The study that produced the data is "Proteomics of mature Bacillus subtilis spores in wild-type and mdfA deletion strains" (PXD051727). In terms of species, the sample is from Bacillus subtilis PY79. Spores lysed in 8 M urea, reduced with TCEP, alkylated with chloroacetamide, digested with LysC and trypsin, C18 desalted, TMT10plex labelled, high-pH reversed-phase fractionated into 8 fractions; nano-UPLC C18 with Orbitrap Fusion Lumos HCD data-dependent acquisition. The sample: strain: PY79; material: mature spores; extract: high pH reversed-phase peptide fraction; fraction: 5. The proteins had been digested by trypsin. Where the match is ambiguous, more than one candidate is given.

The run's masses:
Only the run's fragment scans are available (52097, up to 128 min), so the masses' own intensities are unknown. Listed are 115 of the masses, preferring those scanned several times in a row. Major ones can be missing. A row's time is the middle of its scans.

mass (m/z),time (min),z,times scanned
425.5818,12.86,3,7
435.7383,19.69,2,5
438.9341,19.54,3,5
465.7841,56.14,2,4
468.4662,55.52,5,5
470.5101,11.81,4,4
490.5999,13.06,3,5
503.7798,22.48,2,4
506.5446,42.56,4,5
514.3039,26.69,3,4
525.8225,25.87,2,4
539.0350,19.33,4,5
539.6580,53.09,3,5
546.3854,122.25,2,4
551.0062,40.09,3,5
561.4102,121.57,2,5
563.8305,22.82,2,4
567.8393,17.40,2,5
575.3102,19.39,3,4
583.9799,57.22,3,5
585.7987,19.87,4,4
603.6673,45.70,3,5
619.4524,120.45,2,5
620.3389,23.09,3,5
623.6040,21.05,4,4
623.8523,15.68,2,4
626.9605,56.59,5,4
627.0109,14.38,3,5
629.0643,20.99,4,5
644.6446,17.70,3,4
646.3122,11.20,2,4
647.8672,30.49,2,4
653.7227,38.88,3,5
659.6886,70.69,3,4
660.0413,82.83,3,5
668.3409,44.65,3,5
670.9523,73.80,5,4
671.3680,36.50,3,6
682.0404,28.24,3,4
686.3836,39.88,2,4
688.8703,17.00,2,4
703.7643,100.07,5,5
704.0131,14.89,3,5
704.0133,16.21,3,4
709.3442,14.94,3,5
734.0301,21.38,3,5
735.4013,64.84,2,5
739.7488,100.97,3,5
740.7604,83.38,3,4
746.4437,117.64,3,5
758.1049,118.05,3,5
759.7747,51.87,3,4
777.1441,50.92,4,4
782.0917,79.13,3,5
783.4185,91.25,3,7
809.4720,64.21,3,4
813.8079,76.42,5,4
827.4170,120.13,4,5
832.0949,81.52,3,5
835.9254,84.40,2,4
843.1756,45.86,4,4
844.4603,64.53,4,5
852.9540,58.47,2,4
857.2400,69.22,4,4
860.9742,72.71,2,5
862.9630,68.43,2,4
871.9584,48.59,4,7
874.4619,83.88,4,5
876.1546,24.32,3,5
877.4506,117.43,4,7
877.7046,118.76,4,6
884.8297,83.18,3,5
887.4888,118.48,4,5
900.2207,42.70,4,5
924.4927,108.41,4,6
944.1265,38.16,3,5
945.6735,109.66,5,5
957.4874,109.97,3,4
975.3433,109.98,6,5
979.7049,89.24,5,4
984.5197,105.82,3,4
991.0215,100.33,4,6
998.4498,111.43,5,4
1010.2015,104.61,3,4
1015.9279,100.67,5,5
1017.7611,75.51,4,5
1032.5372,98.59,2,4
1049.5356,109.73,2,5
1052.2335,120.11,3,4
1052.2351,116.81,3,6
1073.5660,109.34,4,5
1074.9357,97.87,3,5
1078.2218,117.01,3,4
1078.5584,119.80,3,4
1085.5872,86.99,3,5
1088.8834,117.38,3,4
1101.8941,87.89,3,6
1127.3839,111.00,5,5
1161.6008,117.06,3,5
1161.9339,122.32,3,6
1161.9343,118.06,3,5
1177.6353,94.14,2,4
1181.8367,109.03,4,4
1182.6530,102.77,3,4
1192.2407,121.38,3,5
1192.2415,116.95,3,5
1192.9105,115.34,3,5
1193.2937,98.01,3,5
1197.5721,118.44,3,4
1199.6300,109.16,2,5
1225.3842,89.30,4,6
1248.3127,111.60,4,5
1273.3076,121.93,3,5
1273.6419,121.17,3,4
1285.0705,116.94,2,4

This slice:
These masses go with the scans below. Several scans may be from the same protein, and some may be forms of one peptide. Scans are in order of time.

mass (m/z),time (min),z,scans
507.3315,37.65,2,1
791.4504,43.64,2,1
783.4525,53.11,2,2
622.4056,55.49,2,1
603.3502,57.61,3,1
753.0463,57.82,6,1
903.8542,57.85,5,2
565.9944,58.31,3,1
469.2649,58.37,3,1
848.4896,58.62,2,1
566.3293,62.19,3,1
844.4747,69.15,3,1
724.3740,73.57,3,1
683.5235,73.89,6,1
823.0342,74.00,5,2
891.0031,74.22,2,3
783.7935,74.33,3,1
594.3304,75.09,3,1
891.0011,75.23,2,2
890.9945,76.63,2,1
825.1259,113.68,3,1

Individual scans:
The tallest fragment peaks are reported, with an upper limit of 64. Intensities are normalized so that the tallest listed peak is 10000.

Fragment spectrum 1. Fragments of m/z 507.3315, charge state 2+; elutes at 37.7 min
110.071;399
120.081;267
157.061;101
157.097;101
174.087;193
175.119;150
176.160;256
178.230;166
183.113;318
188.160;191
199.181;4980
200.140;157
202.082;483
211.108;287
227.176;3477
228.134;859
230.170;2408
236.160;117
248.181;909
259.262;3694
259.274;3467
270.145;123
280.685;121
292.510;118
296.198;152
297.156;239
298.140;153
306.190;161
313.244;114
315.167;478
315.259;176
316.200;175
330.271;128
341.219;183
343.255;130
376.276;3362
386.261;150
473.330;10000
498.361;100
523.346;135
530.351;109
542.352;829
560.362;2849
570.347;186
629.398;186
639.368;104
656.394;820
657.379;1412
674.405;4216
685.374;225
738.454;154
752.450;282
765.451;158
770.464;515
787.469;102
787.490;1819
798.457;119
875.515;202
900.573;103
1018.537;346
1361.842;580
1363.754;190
Suggested sequence: ILINSPK[TMT6plex] [0.99]
Labelled peaks: y2 473.330, a2 199.181, y4 674.405, b2 227.176, y1 376.276, y3 560.362, intact tag 230.170, y5 787.490, y4-NH3 657.379, internal IN 228.134, y3-H2O 542.352, y4-H2O 656.394, y5-NH3 770.464, internal NS 202.082, internal INS 315.167, internal INS-H2O 297.156, internal NS-CO 174.087, internal LIN 341.219, internal IN-CO 200.140, y6 900.573

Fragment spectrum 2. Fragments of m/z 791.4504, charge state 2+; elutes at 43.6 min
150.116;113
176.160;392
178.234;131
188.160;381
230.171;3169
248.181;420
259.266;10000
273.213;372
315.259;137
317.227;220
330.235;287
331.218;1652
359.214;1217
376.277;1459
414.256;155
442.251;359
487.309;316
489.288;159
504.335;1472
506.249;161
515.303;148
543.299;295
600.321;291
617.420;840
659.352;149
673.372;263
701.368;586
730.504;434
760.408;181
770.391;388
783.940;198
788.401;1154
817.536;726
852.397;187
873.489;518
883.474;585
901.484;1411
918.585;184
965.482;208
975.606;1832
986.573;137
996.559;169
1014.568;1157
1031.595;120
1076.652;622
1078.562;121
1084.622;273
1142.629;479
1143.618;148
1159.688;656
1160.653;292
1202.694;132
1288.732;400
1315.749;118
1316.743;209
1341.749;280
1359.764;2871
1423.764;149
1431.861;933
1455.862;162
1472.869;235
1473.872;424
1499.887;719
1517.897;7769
Suggested sequence: [TMT6plex]-EM[Oxidation]TGTSLIQK[TMT6plex] [0.99]
Labelled peaks: intact tag 230.171, y7 975.606, a1 331.218, y2 504.335, y1 376.277, b7-CH4SO 901.484, b1 359.214, b8-CH4SO 1014.568, b6-CH4SO 788.401, y3 617.420, y5 817.536, y9-CH4SO 1159.688, y8 1076.652, b5-CH4SO 701.368, b9-CH4SO 1142.629, y4 730.504, b2-CH4SO 442.251, y2-NH3 487.309, b3-CH4SO 543.299, b4-CH4SO 600.321, b7 965.482, b6 852.397, y6 918.585, b2 506.249, b8 1078.562

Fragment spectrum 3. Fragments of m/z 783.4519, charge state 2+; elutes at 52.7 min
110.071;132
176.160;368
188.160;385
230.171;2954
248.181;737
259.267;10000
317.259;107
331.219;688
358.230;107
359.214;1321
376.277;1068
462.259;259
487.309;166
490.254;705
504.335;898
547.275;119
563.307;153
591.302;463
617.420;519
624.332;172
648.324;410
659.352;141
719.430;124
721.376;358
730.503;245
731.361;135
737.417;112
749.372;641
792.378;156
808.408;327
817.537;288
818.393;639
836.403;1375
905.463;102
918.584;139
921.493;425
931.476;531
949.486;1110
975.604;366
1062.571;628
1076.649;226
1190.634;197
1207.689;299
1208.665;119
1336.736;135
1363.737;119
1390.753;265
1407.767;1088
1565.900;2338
Against scan 2, this peptide measures about 16.00 Da lighter. Shared peaks include that scan's y1, y2, y3, y4, y5, y6, y7 and y8. Shifted by that mass: that scan's b2 to 490.254, b6 to 836.403, b7 to 949.486, b8 to 1062.571.
Suggested sequence: [TMT6plex]-EMTGTSLIQK[TMT6plex] [0.99]
Labelled peaks: intact tag 230.171, precursor 1565.900, b6 836.403, b1 359.214, b7 949.486, y1 376.277, y2 504.335, b2 490.254, a1 331.219, b5 749.372, b6-H2O 818.393, b8 1062.571, b7-H2O 931.476, y3 617.420, b3 591.302, a7 921.493, b4 648.324, y7 975.604, a5 721.376, a6 808.408, y9 1207.689, y5 817.537, a2 462.259, y4 730.503, y8 1076.649, b9 1190.634, y2-NH3 487.309, a3 563.307, y6 918.584, b5-H2O 731.361

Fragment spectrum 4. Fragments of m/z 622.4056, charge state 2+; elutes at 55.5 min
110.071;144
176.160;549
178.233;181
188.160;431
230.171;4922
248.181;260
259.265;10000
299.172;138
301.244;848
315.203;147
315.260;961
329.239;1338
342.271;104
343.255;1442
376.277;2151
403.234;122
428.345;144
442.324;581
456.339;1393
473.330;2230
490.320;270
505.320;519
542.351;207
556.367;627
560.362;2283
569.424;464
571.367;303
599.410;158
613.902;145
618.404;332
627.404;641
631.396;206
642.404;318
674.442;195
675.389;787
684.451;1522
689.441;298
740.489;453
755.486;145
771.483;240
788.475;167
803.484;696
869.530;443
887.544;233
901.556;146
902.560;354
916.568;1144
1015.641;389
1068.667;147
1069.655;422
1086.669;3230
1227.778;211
Relative to scan 1, the neutral mass is about 230.15 Da heavier. Recurring here: scan 1's y1, y2 and y3.
Suggested sequence: [TMT6plex]-ILIN[Deamidated]SPK[TMT6plex] [0.99]
Labelled peaks: intact tag 230.171, y3 560.362, y2 473.330, y1 376.277, b4 684.451, b1 343.255, b2 456.339, a1 315.260, y4 675.389, b3 569.424, b5 771.483, y3-H2O 542.351, y5 788.475, y6 901.556, a2 428.345

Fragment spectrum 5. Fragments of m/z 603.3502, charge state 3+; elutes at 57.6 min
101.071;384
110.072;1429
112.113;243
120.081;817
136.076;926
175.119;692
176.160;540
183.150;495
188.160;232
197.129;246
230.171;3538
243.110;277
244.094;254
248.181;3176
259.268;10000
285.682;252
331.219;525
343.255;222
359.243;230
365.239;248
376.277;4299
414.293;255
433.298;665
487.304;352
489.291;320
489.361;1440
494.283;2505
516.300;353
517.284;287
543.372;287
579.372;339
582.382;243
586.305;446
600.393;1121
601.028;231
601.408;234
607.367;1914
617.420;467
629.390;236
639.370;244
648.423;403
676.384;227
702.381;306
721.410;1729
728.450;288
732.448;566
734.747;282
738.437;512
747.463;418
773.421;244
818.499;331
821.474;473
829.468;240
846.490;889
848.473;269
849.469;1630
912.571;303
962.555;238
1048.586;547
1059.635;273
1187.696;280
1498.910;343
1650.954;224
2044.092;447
Suggested sequence: [TMT6plex]-TYINQLNDQIK[TMT6plex] [0.99]
Labelled peaks: y1 376.277, intact tag 230.171, b2 494.283, b3 607.367, b4 721.410, b5 849.469, y2 489.361, y3-NH3 600.393, immonium Y 136.076, y5 846.490, y4 732.448, b1 331.219, a5 821.474, y3 617.420, immonium Q 101.071, a3 579.372, y5-NH3 829.468, b6 962.555

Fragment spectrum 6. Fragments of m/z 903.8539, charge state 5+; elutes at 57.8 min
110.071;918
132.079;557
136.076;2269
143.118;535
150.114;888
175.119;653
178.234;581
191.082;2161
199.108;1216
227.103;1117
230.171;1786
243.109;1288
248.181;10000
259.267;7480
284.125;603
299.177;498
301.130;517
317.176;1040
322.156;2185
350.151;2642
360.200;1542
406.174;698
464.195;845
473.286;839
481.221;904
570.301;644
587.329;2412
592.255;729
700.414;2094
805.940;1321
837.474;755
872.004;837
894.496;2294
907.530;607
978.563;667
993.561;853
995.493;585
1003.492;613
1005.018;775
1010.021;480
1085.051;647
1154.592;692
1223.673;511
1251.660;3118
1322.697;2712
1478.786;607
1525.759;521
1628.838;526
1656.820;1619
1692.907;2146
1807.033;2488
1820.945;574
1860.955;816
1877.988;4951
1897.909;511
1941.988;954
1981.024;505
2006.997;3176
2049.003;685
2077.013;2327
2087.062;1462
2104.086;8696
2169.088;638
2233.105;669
Suggested sequence: [TMT6plex]-YWN[Deamidated]K[TMT6plex]YPHQ[Deamidated]TLTASGEAVGLPEGQM[Oxidation]GNSEVGHLNIGAGR [0.30]; else [TMT6plex]-YWN[Deamidated]K[TMT6plex]YPHQTLTASGEAVGLPEGQM[Oxidation]GNSEVGHLNIGAGR selected as M+1 [0.05]; else anything else [0.65]
Deamidation and a 13C precursor both add about 1 Da.
Labelled peaks (first sequence): y6 587.329, y9 894.496, immonium Y 136.076, y7 700.414, intact tag 230.171, y4 360.200, immonium H 110.071, y10 993.561, y5 473.286, y8 837.474, b16^2 1154.592, y1 175.119, y6-NH3 570.301

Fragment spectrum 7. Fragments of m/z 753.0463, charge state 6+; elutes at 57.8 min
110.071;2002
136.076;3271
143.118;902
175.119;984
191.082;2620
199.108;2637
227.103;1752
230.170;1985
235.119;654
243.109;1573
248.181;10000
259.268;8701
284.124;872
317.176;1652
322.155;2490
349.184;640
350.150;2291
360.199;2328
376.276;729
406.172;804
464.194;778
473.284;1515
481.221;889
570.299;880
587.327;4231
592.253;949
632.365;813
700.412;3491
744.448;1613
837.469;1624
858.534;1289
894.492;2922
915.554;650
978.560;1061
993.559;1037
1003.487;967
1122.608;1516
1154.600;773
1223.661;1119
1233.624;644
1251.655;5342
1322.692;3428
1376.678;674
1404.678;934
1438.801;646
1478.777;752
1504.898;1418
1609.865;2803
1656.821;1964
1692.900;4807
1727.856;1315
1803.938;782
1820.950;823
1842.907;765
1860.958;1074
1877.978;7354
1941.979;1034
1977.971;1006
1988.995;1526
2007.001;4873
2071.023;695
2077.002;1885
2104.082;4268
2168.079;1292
Suggested sequence: [TMT6plex]-YWNK[TMT6plex]YPHQTLTASGEAVGLPEGQM[Oxidation]GNSEVGHLNIGAGR [0.60]; else anything else [0.40]
Labelled peaks: y6 587.327, y7 700.412, immonium Y 136.076, y9 894.492, y4 360.199, immonium H 110.071, intact tag 230.170, y8 837.469, y11 1122.608, y5 473.284, y10 993.559, y1 175.119, y6-NH3 570.299

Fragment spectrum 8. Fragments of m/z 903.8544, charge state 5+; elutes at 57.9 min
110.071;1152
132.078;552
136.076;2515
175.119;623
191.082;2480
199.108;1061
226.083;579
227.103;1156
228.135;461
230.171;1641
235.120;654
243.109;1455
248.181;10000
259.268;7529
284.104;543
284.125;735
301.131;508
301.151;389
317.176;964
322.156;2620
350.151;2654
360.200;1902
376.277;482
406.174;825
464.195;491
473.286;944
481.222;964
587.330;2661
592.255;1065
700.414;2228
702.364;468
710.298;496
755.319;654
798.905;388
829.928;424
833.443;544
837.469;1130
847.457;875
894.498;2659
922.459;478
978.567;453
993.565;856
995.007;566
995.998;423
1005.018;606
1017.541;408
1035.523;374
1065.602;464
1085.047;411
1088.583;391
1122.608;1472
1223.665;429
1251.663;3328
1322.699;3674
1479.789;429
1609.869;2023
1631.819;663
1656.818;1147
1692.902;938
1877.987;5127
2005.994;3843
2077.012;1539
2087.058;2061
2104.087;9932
Suggested sequence: [TMT6plex]-YWN[Deamidated]K[TMT6plex]YPHQTLTASGEAVGLPEGQM[Oxidation]GNSEVGHLNIGAGR selected as M+1 [0.20]; else [TMT6plex]-YWN[Deamidated]K[TMT6plex]YPHQTLTASGEAVGLPEGQM[Oxidation]GN[Deamidated]SEVGHLNIGAGR [0.10]; else [TMT6plex]-YWN[Deamidated]K[TMT6plex]YPHQ[Deamidated]TLTASGEAVGLPEGQM[Oxidation]GNSEVGHLNIGAGR [0.10]; else [TMT6plex]-YWN[Deamidated]K[TMT6plex]YPHQTLTASGEAVGLPEGQ[Deamidated]M[Oxidation]GNSEVGHLNIGAGR [0.05]; else anything else [0.55]
Labelled peaks (first sequence): y6 587.330, y9 894.498, immonium Y 136.076, y7 700.414, y4 360.200, intact tag 230.171, y11 1122.608, immonium H 110.071, y8 837.469, y5 473.286, y10 993.565, y1 175.119

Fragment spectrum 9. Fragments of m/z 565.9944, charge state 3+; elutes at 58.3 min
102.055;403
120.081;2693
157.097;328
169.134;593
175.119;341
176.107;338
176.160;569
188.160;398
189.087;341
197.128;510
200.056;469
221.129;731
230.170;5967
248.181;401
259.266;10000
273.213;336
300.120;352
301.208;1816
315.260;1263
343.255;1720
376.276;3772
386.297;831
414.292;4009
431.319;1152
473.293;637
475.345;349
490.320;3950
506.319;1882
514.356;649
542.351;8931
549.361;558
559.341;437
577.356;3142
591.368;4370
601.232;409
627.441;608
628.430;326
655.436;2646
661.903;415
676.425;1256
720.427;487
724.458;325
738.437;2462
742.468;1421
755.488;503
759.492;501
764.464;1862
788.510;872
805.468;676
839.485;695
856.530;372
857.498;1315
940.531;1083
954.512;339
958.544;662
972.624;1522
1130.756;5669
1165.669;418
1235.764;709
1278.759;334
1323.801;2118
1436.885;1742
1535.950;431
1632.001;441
Suggested sequence: [TMT6plex]-AIQISN[Deamidated]TFTNK[TMT6plex] [0.99]
Labelled peaks: b3 542.351, intact tag 230.170, y3 591.368, b2 414.292, y2 490.320, y1 376.276, immonium F 120.081, b4 655.436, y4 738.437, b1 301.208, b5 742.468, b6 857.498, b7-H2O 940.531, a2 386.297, y5 839.485, b7 958.544, a3 514.356, y2-NH3 473.293, a4 627.441, y4-H2O 720.427, y6 954.512, a1 273.213, b5-H2O 724.458

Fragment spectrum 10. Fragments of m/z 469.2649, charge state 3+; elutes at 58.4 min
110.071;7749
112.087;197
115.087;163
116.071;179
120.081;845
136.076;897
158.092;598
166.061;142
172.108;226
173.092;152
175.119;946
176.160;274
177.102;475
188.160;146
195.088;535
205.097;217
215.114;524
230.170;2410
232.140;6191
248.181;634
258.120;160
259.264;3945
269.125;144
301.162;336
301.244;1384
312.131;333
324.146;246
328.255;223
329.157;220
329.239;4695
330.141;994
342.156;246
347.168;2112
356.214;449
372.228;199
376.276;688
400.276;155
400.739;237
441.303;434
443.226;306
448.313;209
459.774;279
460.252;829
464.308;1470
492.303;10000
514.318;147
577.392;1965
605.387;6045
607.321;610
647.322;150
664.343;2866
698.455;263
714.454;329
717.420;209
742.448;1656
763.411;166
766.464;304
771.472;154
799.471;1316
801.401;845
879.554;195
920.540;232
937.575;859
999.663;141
Suggested sequence: [TMT6plex]-VYIHGFLDGR [0.99]
Labelled peaks: b2 492.303, immonium H 110.071, y2 232.140, b3 605.387, b1 329.239, y6 664.343, intact tag 230.170, y3 347.168, a3 577.392, b4 742.448, a2 464.308, a1 301.244, b5 799.471, y3-NH3 330.141, y1 175.119, immonium Y 136.076, y7 801.401, immonium F 120.081, y4 460.252, y5 607.321, y1-NH3 158.092, internal HG 195.088, y2-NH3 215.114, internal GF-CO 177.102, a4 714.454, y4-NH3 443.226, internal HGF 342.156, y3-H2O 329.157, internal GF 205.097, immonium R-NH3 112.087, a5 771.472, y6-NH3 647.322

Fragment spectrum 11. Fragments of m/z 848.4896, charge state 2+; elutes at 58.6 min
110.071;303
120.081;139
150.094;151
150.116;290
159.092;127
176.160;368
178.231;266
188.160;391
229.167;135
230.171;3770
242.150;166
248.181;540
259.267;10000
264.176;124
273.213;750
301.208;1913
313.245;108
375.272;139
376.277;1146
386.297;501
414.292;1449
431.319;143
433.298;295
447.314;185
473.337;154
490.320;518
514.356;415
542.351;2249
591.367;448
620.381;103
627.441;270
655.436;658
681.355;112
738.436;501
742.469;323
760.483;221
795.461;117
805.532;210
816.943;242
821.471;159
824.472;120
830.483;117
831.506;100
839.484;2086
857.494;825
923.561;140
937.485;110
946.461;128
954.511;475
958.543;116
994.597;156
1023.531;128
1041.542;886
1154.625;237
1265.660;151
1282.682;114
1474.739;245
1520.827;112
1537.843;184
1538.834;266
The same neutral mass as scan 9, in a different charge state and at about the same time. Recurring here: that scan's b6, b7, y1, y2, y3, y4, y5 and y6.
Suggested sequence: [TMT6plex]-AIQISN[Deamidated]TFTNK[TMT6plex] [0.99]
Labelled peaks: intact tag 230.171, b3 542.351, y5 839.484, b1 301.208, b2 414.292, y1 376.277, y7 1041.542, b6 857.494, a1 273.213, b4 655.436, y2 490.320, y4 738.436, a2 386.297, y6 954.511, y3 591.367, a3 514.356, b5 742.469, a4 627.441, y8 1154.625, internal IQ 242.150, y5-H2O 821.471, y9-NH3 1265.660, immonium F 120.081, y7-H2O 1023.531, b7 958.543, y9 1282.682, y6-NH3 937.485

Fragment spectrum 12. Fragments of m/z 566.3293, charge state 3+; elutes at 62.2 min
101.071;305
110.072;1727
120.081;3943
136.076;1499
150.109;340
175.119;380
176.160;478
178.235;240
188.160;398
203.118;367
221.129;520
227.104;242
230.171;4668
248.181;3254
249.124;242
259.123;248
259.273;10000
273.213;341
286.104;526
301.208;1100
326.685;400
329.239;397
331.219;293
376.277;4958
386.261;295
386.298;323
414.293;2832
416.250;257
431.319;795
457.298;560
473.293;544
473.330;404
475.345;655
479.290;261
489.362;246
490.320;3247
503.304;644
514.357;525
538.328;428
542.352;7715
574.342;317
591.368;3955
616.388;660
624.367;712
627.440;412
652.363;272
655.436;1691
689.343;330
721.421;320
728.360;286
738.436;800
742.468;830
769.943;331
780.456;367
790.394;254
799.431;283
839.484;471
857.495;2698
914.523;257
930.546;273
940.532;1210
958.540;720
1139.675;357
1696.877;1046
Suggested sequence: [TMT6plex]-AIQISN[Deamidated]TFTNK[TMT6plex] selected as M+1 [0.90]
Labelled peaks: b3 542.352, y1 376.277, intact tag 230.171, y3 591.368, immonium F 120.081, y2 490.320, b2 414.293, b6 857.495, b4 655.436, b7-H2O 940.532, b1 301.208, b5 742.468, y4 738.436, b7 958.540, y2-NH3 473.293, a3 514.357, internal TF-CO 221.129, y5 839.484, a4 627.440, a1 273.213, a2 386.298, y3-NH3 574.342, immonium Q 101.071, a7 930.546, internal TF 249.124

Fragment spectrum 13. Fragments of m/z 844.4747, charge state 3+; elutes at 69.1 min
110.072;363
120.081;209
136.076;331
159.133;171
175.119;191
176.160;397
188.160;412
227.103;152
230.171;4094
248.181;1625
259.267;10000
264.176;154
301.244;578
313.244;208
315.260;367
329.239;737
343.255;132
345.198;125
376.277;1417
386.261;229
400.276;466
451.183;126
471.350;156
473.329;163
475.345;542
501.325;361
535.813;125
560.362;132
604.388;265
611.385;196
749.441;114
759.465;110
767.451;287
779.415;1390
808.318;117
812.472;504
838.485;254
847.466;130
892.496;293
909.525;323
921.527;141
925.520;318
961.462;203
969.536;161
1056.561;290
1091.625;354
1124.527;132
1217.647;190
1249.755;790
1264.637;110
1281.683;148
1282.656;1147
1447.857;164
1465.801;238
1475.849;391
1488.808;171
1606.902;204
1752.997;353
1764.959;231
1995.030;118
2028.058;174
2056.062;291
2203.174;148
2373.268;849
Suggested sequence: [TMT6plex]-VATYDLK[TMT6plex]PEMSAYEVK[TMT6plex] [0.99]
Labelled peaks: intact tag 230.171, y1 376.277, b5 779.415, y9 1282.656, b7 1249.755, b1 329.239, a1 301.244, y2 475.345, b2 400.276, b9 1475.849, b3 501.325, y11 1752.997, immonium Y 136.076, y6 925.520, b6 892.496, y7 1056.561, y4 767.451, y3 604.388, y5 838.485, b12 1764.959, b10 1606.902, a9 1447.857, a3 473.329, y15 2203.174, b11^2 847.466, internal ATYD 451.183, y4-H2O 749.441, y9-H2O 1264.637

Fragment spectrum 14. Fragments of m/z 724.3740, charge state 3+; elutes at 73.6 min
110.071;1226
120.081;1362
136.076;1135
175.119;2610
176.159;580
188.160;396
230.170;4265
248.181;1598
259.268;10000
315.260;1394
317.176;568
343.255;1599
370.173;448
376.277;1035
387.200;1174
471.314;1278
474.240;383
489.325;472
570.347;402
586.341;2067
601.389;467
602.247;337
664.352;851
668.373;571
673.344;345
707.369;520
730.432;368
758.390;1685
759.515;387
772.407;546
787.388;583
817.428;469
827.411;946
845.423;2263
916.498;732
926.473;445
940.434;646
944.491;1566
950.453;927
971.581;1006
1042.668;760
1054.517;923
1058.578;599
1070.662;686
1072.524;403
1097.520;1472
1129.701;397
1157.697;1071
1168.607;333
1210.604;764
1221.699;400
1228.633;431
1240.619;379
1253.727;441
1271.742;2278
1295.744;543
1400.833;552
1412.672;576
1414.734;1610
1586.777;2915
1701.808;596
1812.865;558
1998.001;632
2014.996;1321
Suggested sequence: [TMT6plex]-IQDGDSVIFYNFRPDR [0.99]
Labelled peaks: intact tag 230.170, y1 175.119, b6 845.423, b3 586.341, b5 758.390, b1 343.255, b7 944.491, y8-NH3 1097.520, a1 315.260, immonium F 120.081, b2 471.314, y3 387.200, immonium Y 136.076, b6-H2O 827.411, y7-NH3 950.453, y9-NH3 1210.604, a7 916.498, y6-NH3 787.388, y11^2 707.369, a6 817.428, y3-NH3 370.173, b7-H2O 926.473, y5-NH3 673.344

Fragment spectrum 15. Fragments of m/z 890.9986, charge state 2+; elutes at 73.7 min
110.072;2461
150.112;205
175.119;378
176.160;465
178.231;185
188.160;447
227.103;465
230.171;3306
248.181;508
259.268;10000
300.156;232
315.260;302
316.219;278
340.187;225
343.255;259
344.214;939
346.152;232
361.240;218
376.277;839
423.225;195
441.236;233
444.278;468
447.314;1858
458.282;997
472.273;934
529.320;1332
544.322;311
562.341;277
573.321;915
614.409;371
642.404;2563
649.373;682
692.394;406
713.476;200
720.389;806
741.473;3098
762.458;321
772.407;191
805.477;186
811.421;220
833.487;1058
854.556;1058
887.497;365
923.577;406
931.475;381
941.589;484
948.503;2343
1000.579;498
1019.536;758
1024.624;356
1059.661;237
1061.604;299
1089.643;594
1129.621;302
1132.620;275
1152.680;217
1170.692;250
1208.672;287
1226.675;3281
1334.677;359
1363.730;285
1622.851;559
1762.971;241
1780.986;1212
Suggested sequence: [TMT6plex]-NQTFLDAISN[Deamidated]AK[TMT6plex] [0.99]
Labelled peaks: intact tag 230.171, b6 948.503, y2 447.314, precursor 1780.986, b1 344.214, b2 472.273, b3 573.321, y1 376.277, b4 720.389, b7 1019.536, y4 649.373, a2 444.278, a4 692.394, b6-NH3 931.475, b10 1334.677, y5 762.458, y8 1061.604, y9 1208.672, a1 316.219, y3 562.341, b8 1132.620, internal LDA 300.156

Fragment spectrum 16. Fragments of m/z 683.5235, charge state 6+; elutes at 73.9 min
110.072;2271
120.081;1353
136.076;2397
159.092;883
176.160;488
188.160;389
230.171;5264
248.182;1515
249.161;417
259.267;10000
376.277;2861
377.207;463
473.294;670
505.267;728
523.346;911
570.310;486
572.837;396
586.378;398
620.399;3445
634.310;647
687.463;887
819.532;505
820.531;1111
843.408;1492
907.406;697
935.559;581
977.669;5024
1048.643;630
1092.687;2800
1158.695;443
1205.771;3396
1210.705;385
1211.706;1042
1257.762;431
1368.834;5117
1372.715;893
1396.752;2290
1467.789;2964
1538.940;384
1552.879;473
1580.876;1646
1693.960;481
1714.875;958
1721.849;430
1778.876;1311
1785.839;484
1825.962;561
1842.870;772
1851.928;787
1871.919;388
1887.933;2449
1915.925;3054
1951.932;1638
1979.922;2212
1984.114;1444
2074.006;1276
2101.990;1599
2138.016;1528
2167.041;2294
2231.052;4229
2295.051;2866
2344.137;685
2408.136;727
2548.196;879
Suggested sequence: [TMT6plex]-EIEADK[TMT6plex]HDAIILNFANPDMVGHSGM[Oxidation]VEPTIK[TMT6plex] selected as M+1 [0.20]; else [TMT6plex]-EIEADK[TMT6plex]HDAIILN[Deamidated]FANPDM[Oxidation]VGHSGMVEPTIK[TMT6plex] [0.15]; else [TMT6plex]-EIEADK[TMT6plex]HDAIILNFAN[Deamidated]PDM[Oxidation]VGHSGMVEPTIK[TMT6plex] [0.15]; else [TMT6plex]-EIEADK[TMT6plex]HDAIILNFANPDM[Oxidation]VGHSGMVEPTIK[TMT6plex] selected as M+1 [0.05]; else anything else [0.45]
Labelled peaks (first sequence): intact tag 230.171, b9 1467.789, y1 376.277, b8 1396.752, immonium H 110.072, b10 1580.876, immonium F 120.081, y4 687.463, b30-NH3^2 1851.928, b11 1693.960, a10 1552.879, b6^2 572.837

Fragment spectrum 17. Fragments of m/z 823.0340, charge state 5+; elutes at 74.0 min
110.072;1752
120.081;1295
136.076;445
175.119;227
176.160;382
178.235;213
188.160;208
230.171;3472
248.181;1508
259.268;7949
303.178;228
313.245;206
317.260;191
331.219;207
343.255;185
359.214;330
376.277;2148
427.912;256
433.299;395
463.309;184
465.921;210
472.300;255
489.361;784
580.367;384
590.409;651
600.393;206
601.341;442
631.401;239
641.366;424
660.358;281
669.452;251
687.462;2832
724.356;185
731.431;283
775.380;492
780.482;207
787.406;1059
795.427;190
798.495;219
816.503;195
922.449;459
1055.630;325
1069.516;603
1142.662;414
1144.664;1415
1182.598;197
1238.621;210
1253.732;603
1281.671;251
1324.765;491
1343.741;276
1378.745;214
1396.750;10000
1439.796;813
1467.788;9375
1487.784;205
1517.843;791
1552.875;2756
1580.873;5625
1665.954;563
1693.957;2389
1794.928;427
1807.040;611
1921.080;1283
Suggested sequence: [TMT6plex]-EIEADK[TMT6plex]HDAIILNFANPDM[Oxidation]VGHSGM[Oxidation]VEPTIK[TMT6plex] [0.99]
Labelled peaks: b8 1396.750, b9 1467.788, b10 1580.873, intact tag 230.171, y4 687.462, a10 1552.875, b11 1693.957, y1 376.277, immonium H 110.072, b6 1144.664, immonium F 120.081, b13 1921.080, b5 787.406, a9 1439.796, y2 489.361, y3 590.409, b12 1807.040, a11 1665.954, b3 601.341, y15-CH4SO 1794.928, b7^2 641.366, y9-CH4SO 1142.662, b1 359.214, y8-CH4SO 1055.630, b7^3 427.912, b2 472.300, y4-H2O 669.452, y5-H2O 798.495, b8-H2O 1378.745, a1 331.219, y5 816.503

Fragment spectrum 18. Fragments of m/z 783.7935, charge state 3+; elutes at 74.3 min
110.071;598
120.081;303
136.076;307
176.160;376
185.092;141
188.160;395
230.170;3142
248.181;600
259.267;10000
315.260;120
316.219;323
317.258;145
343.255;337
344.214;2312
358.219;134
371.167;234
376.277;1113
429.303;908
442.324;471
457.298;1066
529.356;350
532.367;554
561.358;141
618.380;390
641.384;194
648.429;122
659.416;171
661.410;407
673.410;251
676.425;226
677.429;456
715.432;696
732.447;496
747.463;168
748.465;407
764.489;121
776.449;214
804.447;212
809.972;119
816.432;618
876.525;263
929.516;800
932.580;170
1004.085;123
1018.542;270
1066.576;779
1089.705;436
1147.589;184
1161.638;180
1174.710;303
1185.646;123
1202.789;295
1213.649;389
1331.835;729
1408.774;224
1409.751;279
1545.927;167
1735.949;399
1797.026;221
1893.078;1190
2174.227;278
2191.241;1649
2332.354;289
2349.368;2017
Suggested sequence: [TMT6plex]-NLPSYVDELK[TMT6plex]AEGVK[TMT6plex] [0.99]
Labelled peaks: intact tag 230.170, b1 344.214, precursor 2349.368, y13 1893.078, y1 376.277, b2 457.298, a2 429.303, y8 1331.835, y3 532.367, y5 732.447, y6 1089.705, y4 661.410, a1 316.219, immonium Y 136.076, y7 1202.789, b7 1018.542, a5 776.449, b5 804.447, b4 641.384, b8 1147.589, y10 1545.927

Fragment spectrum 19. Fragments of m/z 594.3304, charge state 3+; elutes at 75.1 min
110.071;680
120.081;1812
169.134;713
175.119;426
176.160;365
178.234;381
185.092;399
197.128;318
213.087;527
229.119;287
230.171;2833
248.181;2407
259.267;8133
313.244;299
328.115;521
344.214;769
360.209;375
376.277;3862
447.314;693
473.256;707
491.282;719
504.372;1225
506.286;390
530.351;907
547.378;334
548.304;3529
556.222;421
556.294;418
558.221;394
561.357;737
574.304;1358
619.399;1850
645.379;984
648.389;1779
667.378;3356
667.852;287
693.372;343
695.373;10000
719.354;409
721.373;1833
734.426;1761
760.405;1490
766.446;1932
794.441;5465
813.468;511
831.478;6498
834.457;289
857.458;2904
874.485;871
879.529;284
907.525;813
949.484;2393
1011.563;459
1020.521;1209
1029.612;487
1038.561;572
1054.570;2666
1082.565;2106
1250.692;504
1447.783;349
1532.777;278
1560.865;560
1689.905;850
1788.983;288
Same neutral mass as scan 15, at another charge. A modification may sit on another residue here, which would move the fragments between the two sites. Shared peaks include that scan's b1, y1 and y2.
Suggested sequence: [TMT6plex]-NQ[Deamidated]TFLDAISNAK[TMT6plex] [0.90]; else [TMT6plex]-N[Deamidated]QTFLDAISNAK[TMT6plex] [0.10]
The fragments leave the site open.
Labelled peaks (first sequence): y1 376.277, intact tag 230.171, b6 949.484, b4 721.373, immonium F 120.081, y4 648.389, b3 574.304, b7 1020.521, b1 344.214, y3 561.357, b2 473.256, y2 447.314, b3-H2O 556.294, b5 834.457

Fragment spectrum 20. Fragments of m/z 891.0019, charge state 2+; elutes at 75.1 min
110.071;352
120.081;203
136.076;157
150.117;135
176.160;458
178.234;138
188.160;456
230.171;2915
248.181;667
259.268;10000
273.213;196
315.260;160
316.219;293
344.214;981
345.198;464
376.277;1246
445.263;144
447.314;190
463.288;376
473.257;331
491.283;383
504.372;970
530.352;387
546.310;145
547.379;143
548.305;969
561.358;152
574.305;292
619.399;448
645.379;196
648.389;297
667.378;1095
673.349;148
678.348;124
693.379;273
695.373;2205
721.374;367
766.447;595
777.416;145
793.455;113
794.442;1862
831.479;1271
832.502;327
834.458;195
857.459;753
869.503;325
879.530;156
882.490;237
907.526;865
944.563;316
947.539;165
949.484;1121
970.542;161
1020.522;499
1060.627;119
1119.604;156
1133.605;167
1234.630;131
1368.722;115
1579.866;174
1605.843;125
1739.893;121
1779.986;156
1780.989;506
Same neutral mass as scan 19, at another charge and at about the same time. A modification may sit on another residue here, which would move the fragments between the two sites. The peaks in common include scan 19's b4, b5, b6, b7, y1, y2, y3 and y4.
Suggested sequence: [TMT6plex]-N[Deamidated]QTFLDAISNAK[TMT6plex] [0.80]; else [TMT6plex]-NQ[Deamidated]TFLDAISNAK[TMT6plex] [0.20]
The fragments leave the site open.
Labelled peaks (first sequence): intact tag 230.171, y1 376.277, b6 949.484, precursor 1780.989, b7 1020.522, b1 345.198, b4 721.374, b2 473.257, y4 648.389, b3 574.305, a4 693.379, precursor-NH3^2 882.490, immonium F 120.081, b5 834.458, y2 447.314, b8 1133.605, y7 947.539, y3 561.358, a3 546.310, a2 445.263, y8 1060.627

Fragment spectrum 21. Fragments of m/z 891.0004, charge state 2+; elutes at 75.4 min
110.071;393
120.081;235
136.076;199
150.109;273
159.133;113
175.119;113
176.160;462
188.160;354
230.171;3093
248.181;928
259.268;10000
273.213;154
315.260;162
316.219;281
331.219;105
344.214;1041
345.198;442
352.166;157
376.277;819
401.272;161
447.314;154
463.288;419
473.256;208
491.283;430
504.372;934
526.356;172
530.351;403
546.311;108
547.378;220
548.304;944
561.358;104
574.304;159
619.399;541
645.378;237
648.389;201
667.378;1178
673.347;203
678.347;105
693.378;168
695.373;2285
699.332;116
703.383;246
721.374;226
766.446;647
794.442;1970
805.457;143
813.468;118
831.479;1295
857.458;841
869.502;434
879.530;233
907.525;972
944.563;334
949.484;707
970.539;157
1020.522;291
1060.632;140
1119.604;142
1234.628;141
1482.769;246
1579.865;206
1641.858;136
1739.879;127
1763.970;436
Same neutral mass as scan 19, at another charge and at about the same time. A modification may sit on another residue here, which would move the fragments between the two sites. Shared peaks include scan 19's b3, b4, b6, b7, y1, y2, y3 and y4.
Suggested sequence: [TMT6plex]-N[Deamidated]QTFLDAISNAK[TMT6plex] [0.65]; else [TMT6plex]-NQ[Deamidated]TFLDAISNAK[TMT6plex] [0.25]
The fragments leave the site open.
Labelled peaks (first sequence): intact tag 230.171, y1 376.277, b6 949.484, b1 345.198, b7 1020.522, immonium F 120.081, b4 721.374, b2 473.256, y4 648.389, a4 693.378, b3 574.304, y2 447.314, y8 1060.632, a3 546.311, y3 561.358

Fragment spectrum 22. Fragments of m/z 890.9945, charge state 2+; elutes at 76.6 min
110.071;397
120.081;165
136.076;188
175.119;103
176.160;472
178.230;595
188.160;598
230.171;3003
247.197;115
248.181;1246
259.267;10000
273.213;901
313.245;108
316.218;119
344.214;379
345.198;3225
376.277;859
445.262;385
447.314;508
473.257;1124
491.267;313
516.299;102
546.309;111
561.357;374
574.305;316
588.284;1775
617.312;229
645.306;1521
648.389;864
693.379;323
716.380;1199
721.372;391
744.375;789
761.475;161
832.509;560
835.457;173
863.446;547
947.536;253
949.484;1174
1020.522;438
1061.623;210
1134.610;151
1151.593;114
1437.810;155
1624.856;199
Same neutral mass as scan 19, at another charge, but 2 min later. A modification may sit on another residue here, which would move the fragments between the two sites. Shared peaks include that scan's b3, b4, b6, b7, y1, y2, y3 and y4.
Suggested sequence: [TMT6plex]-N[Deamidated]QTFLDAISNAK[TMT6plex] [0.90]; else [TMT6plex]-NQ[Deamidated]TFLDAISNAK[TMT6plex] [0.05]
The fragments leave the site open.
Labelled peaks (first sequence): b1 345.198, intact tag 230.171, b6 949.484, b2 473.257, y4 648.389, y1 376.277, y6 832.509, y2 447.314, b7 1020.522, b4 721.372, a2 445.262, y3 561.357, a4 693.379, b3 574.305, y7 947.536, immonium F 120.081, y5 761.475, a3 546.309

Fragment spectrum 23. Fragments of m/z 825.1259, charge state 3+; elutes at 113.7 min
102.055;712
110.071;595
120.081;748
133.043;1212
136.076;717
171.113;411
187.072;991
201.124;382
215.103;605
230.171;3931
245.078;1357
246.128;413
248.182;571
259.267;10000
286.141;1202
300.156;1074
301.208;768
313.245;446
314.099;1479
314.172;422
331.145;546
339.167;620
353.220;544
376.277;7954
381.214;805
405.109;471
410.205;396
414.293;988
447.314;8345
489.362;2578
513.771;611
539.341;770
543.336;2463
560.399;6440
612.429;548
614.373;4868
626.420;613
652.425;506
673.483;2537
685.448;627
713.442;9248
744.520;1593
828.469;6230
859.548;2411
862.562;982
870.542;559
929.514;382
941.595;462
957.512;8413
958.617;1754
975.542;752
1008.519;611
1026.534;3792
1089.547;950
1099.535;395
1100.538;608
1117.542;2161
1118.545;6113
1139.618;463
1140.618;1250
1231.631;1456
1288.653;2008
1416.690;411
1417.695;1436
Suggested sequence: [TMT6plex]-AIEAVDEC[Carbamidomethyl]LGEVVDAILAK[TMT6plex] [0.99]
Labelled peaks: b5 713.442, b7 957.512, y2 447.314, y1 376.277, y3 560.399, b6 828.469, b4 614.373, intact tag 230.171, y4 673.483, b3 543.336, y6 859.548, b8 1117.542, y7 958.617, y5 744.520, internal DE 245.078, immonium C(cam) 133.043, internal AVD 286.141, internal EAV 300.156, internal GE 187.072, b2 414.293, a8 1089.547, b1 301.208, immonium E 102.055, a5 685.448, internal VD 215.103, internal C[Carbamidomethyl]LG 331.145, internal DEC[Carbamidomethyl] 405.109, y7-NH3 941.595, internal IEA 314.172, internal AV 171.113, b11 1416.690, b8-H2O 1099.535, a7 929.514

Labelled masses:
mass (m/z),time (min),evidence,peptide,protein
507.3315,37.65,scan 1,ILINSPK[TMT6plex],gpmI
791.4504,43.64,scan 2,[TMT6plex]-EM[Oxidation]TGTSLIQK[TMT6plex],gpmI
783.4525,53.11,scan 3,[TMT6plex]-EMTGTSLIQK[TMT6plex],gpmI
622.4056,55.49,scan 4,[TMT6plex]-ILIN[Deamidated]SPK[TMT6plex],gpmI
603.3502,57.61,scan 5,[TMT6plex]-TYINQLNDQIK[TMT6plex],gpmI
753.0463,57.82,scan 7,[TMT6plex]-YWNK[TMT6plex]YPHQTLTASGEAVGLPEGQM[Oxidation]GNSEVGHLNIGAGR (uncertain),"a variant or close relative of gpmI, if the peptide is right"
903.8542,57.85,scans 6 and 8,[TMT6plex]-YWN[Deamidated]K[TMT6plex]YPHQ[Deamidated]TLTASGEAVGLPEGQM[Oxidation]GNSEVGHLNIGAGR (only a guess),"a variant or close relative of gpmI, if the peptide is right"
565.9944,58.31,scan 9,[TMT6plex]-AIQISN[Deamidated]TFTNK[TMT6plex],gpmI
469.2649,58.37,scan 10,[TMT6plex]-VYIHGFLDGR,gpmI
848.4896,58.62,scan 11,[TMT6plex]-AIQISN[Deamidated]TFTNK[TMT6plex],gpmI
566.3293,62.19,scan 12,[TMT6plex]-AIQISN[Deamidated]TFTNK[TMT6plex] selected as M+1,gpmI
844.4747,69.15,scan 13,[TMT6plex]-VATYDLK[TMT6plex]PEMSAYEVK[TMT6plex],gpmI
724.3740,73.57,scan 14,[TMT6plex]-IQDGDSVIFYNFRPDR,gpmI
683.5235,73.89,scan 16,[TMT6plex]-EIEADK[TMT6plex]HDAIILNFANPDMVGHSGM[Oxidation]VEPTIK[TMT6plex] selected as M+1 (only a guess),"gpmI, if the peptide is right"
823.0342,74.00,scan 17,[TMT6plex]-EIEADK[TMT6plex]HDAIILNFANPDM[Oxidation]VGHSGM[Oxidation]VEPTIK[TMT6plex],gpmI
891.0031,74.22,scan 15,[TMT6plex]-NQTFLDAISN[Deamidated]AK[TMT6plex],gpmI
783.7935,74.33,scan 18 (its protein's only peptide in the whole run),[TMT6plex]-NLPSYVDELK[TMT6plex]AEGVK[TMT6plex],rlmP (rests on one peptide)
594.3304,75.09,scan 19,[TMT6plex]-NQ[Deamidated]TFLDAISNAK[TMT6plex] (site uncertain),gpmI
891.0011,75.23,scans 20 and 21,[TMT6plex]-N[Deamidated]QTFLDAISNAK[TMT6plex] (site uncertain),gpmI
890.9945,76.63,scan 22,[TMT6plex]-N[Deamidated]QTFLDAISNAK[TMT6plex] (site uncertain),gpmI
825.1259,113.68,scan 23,[TMT6plex]-AIEAVDEC[Carbamidomethyl]LGEVVDAILAK[TMT6plex],gpmI

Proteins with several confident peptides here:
- Scans 1, 2, 3, 4, 5, 9, 10, 11, 12, 13, 14, 15, 17, 19, 20, 21, 22 and 23: 10 peptides of 2,3-bisphosphoglycerate-independent phosphoglycerate mutase (gpmI, P39773). These scans cover residues 94-105, 144-153, 162-172, 249-275, 358-380, 386-435 and 502-511 of its 511 residues. Scans 6, 7, 8 and 16 may belong here too.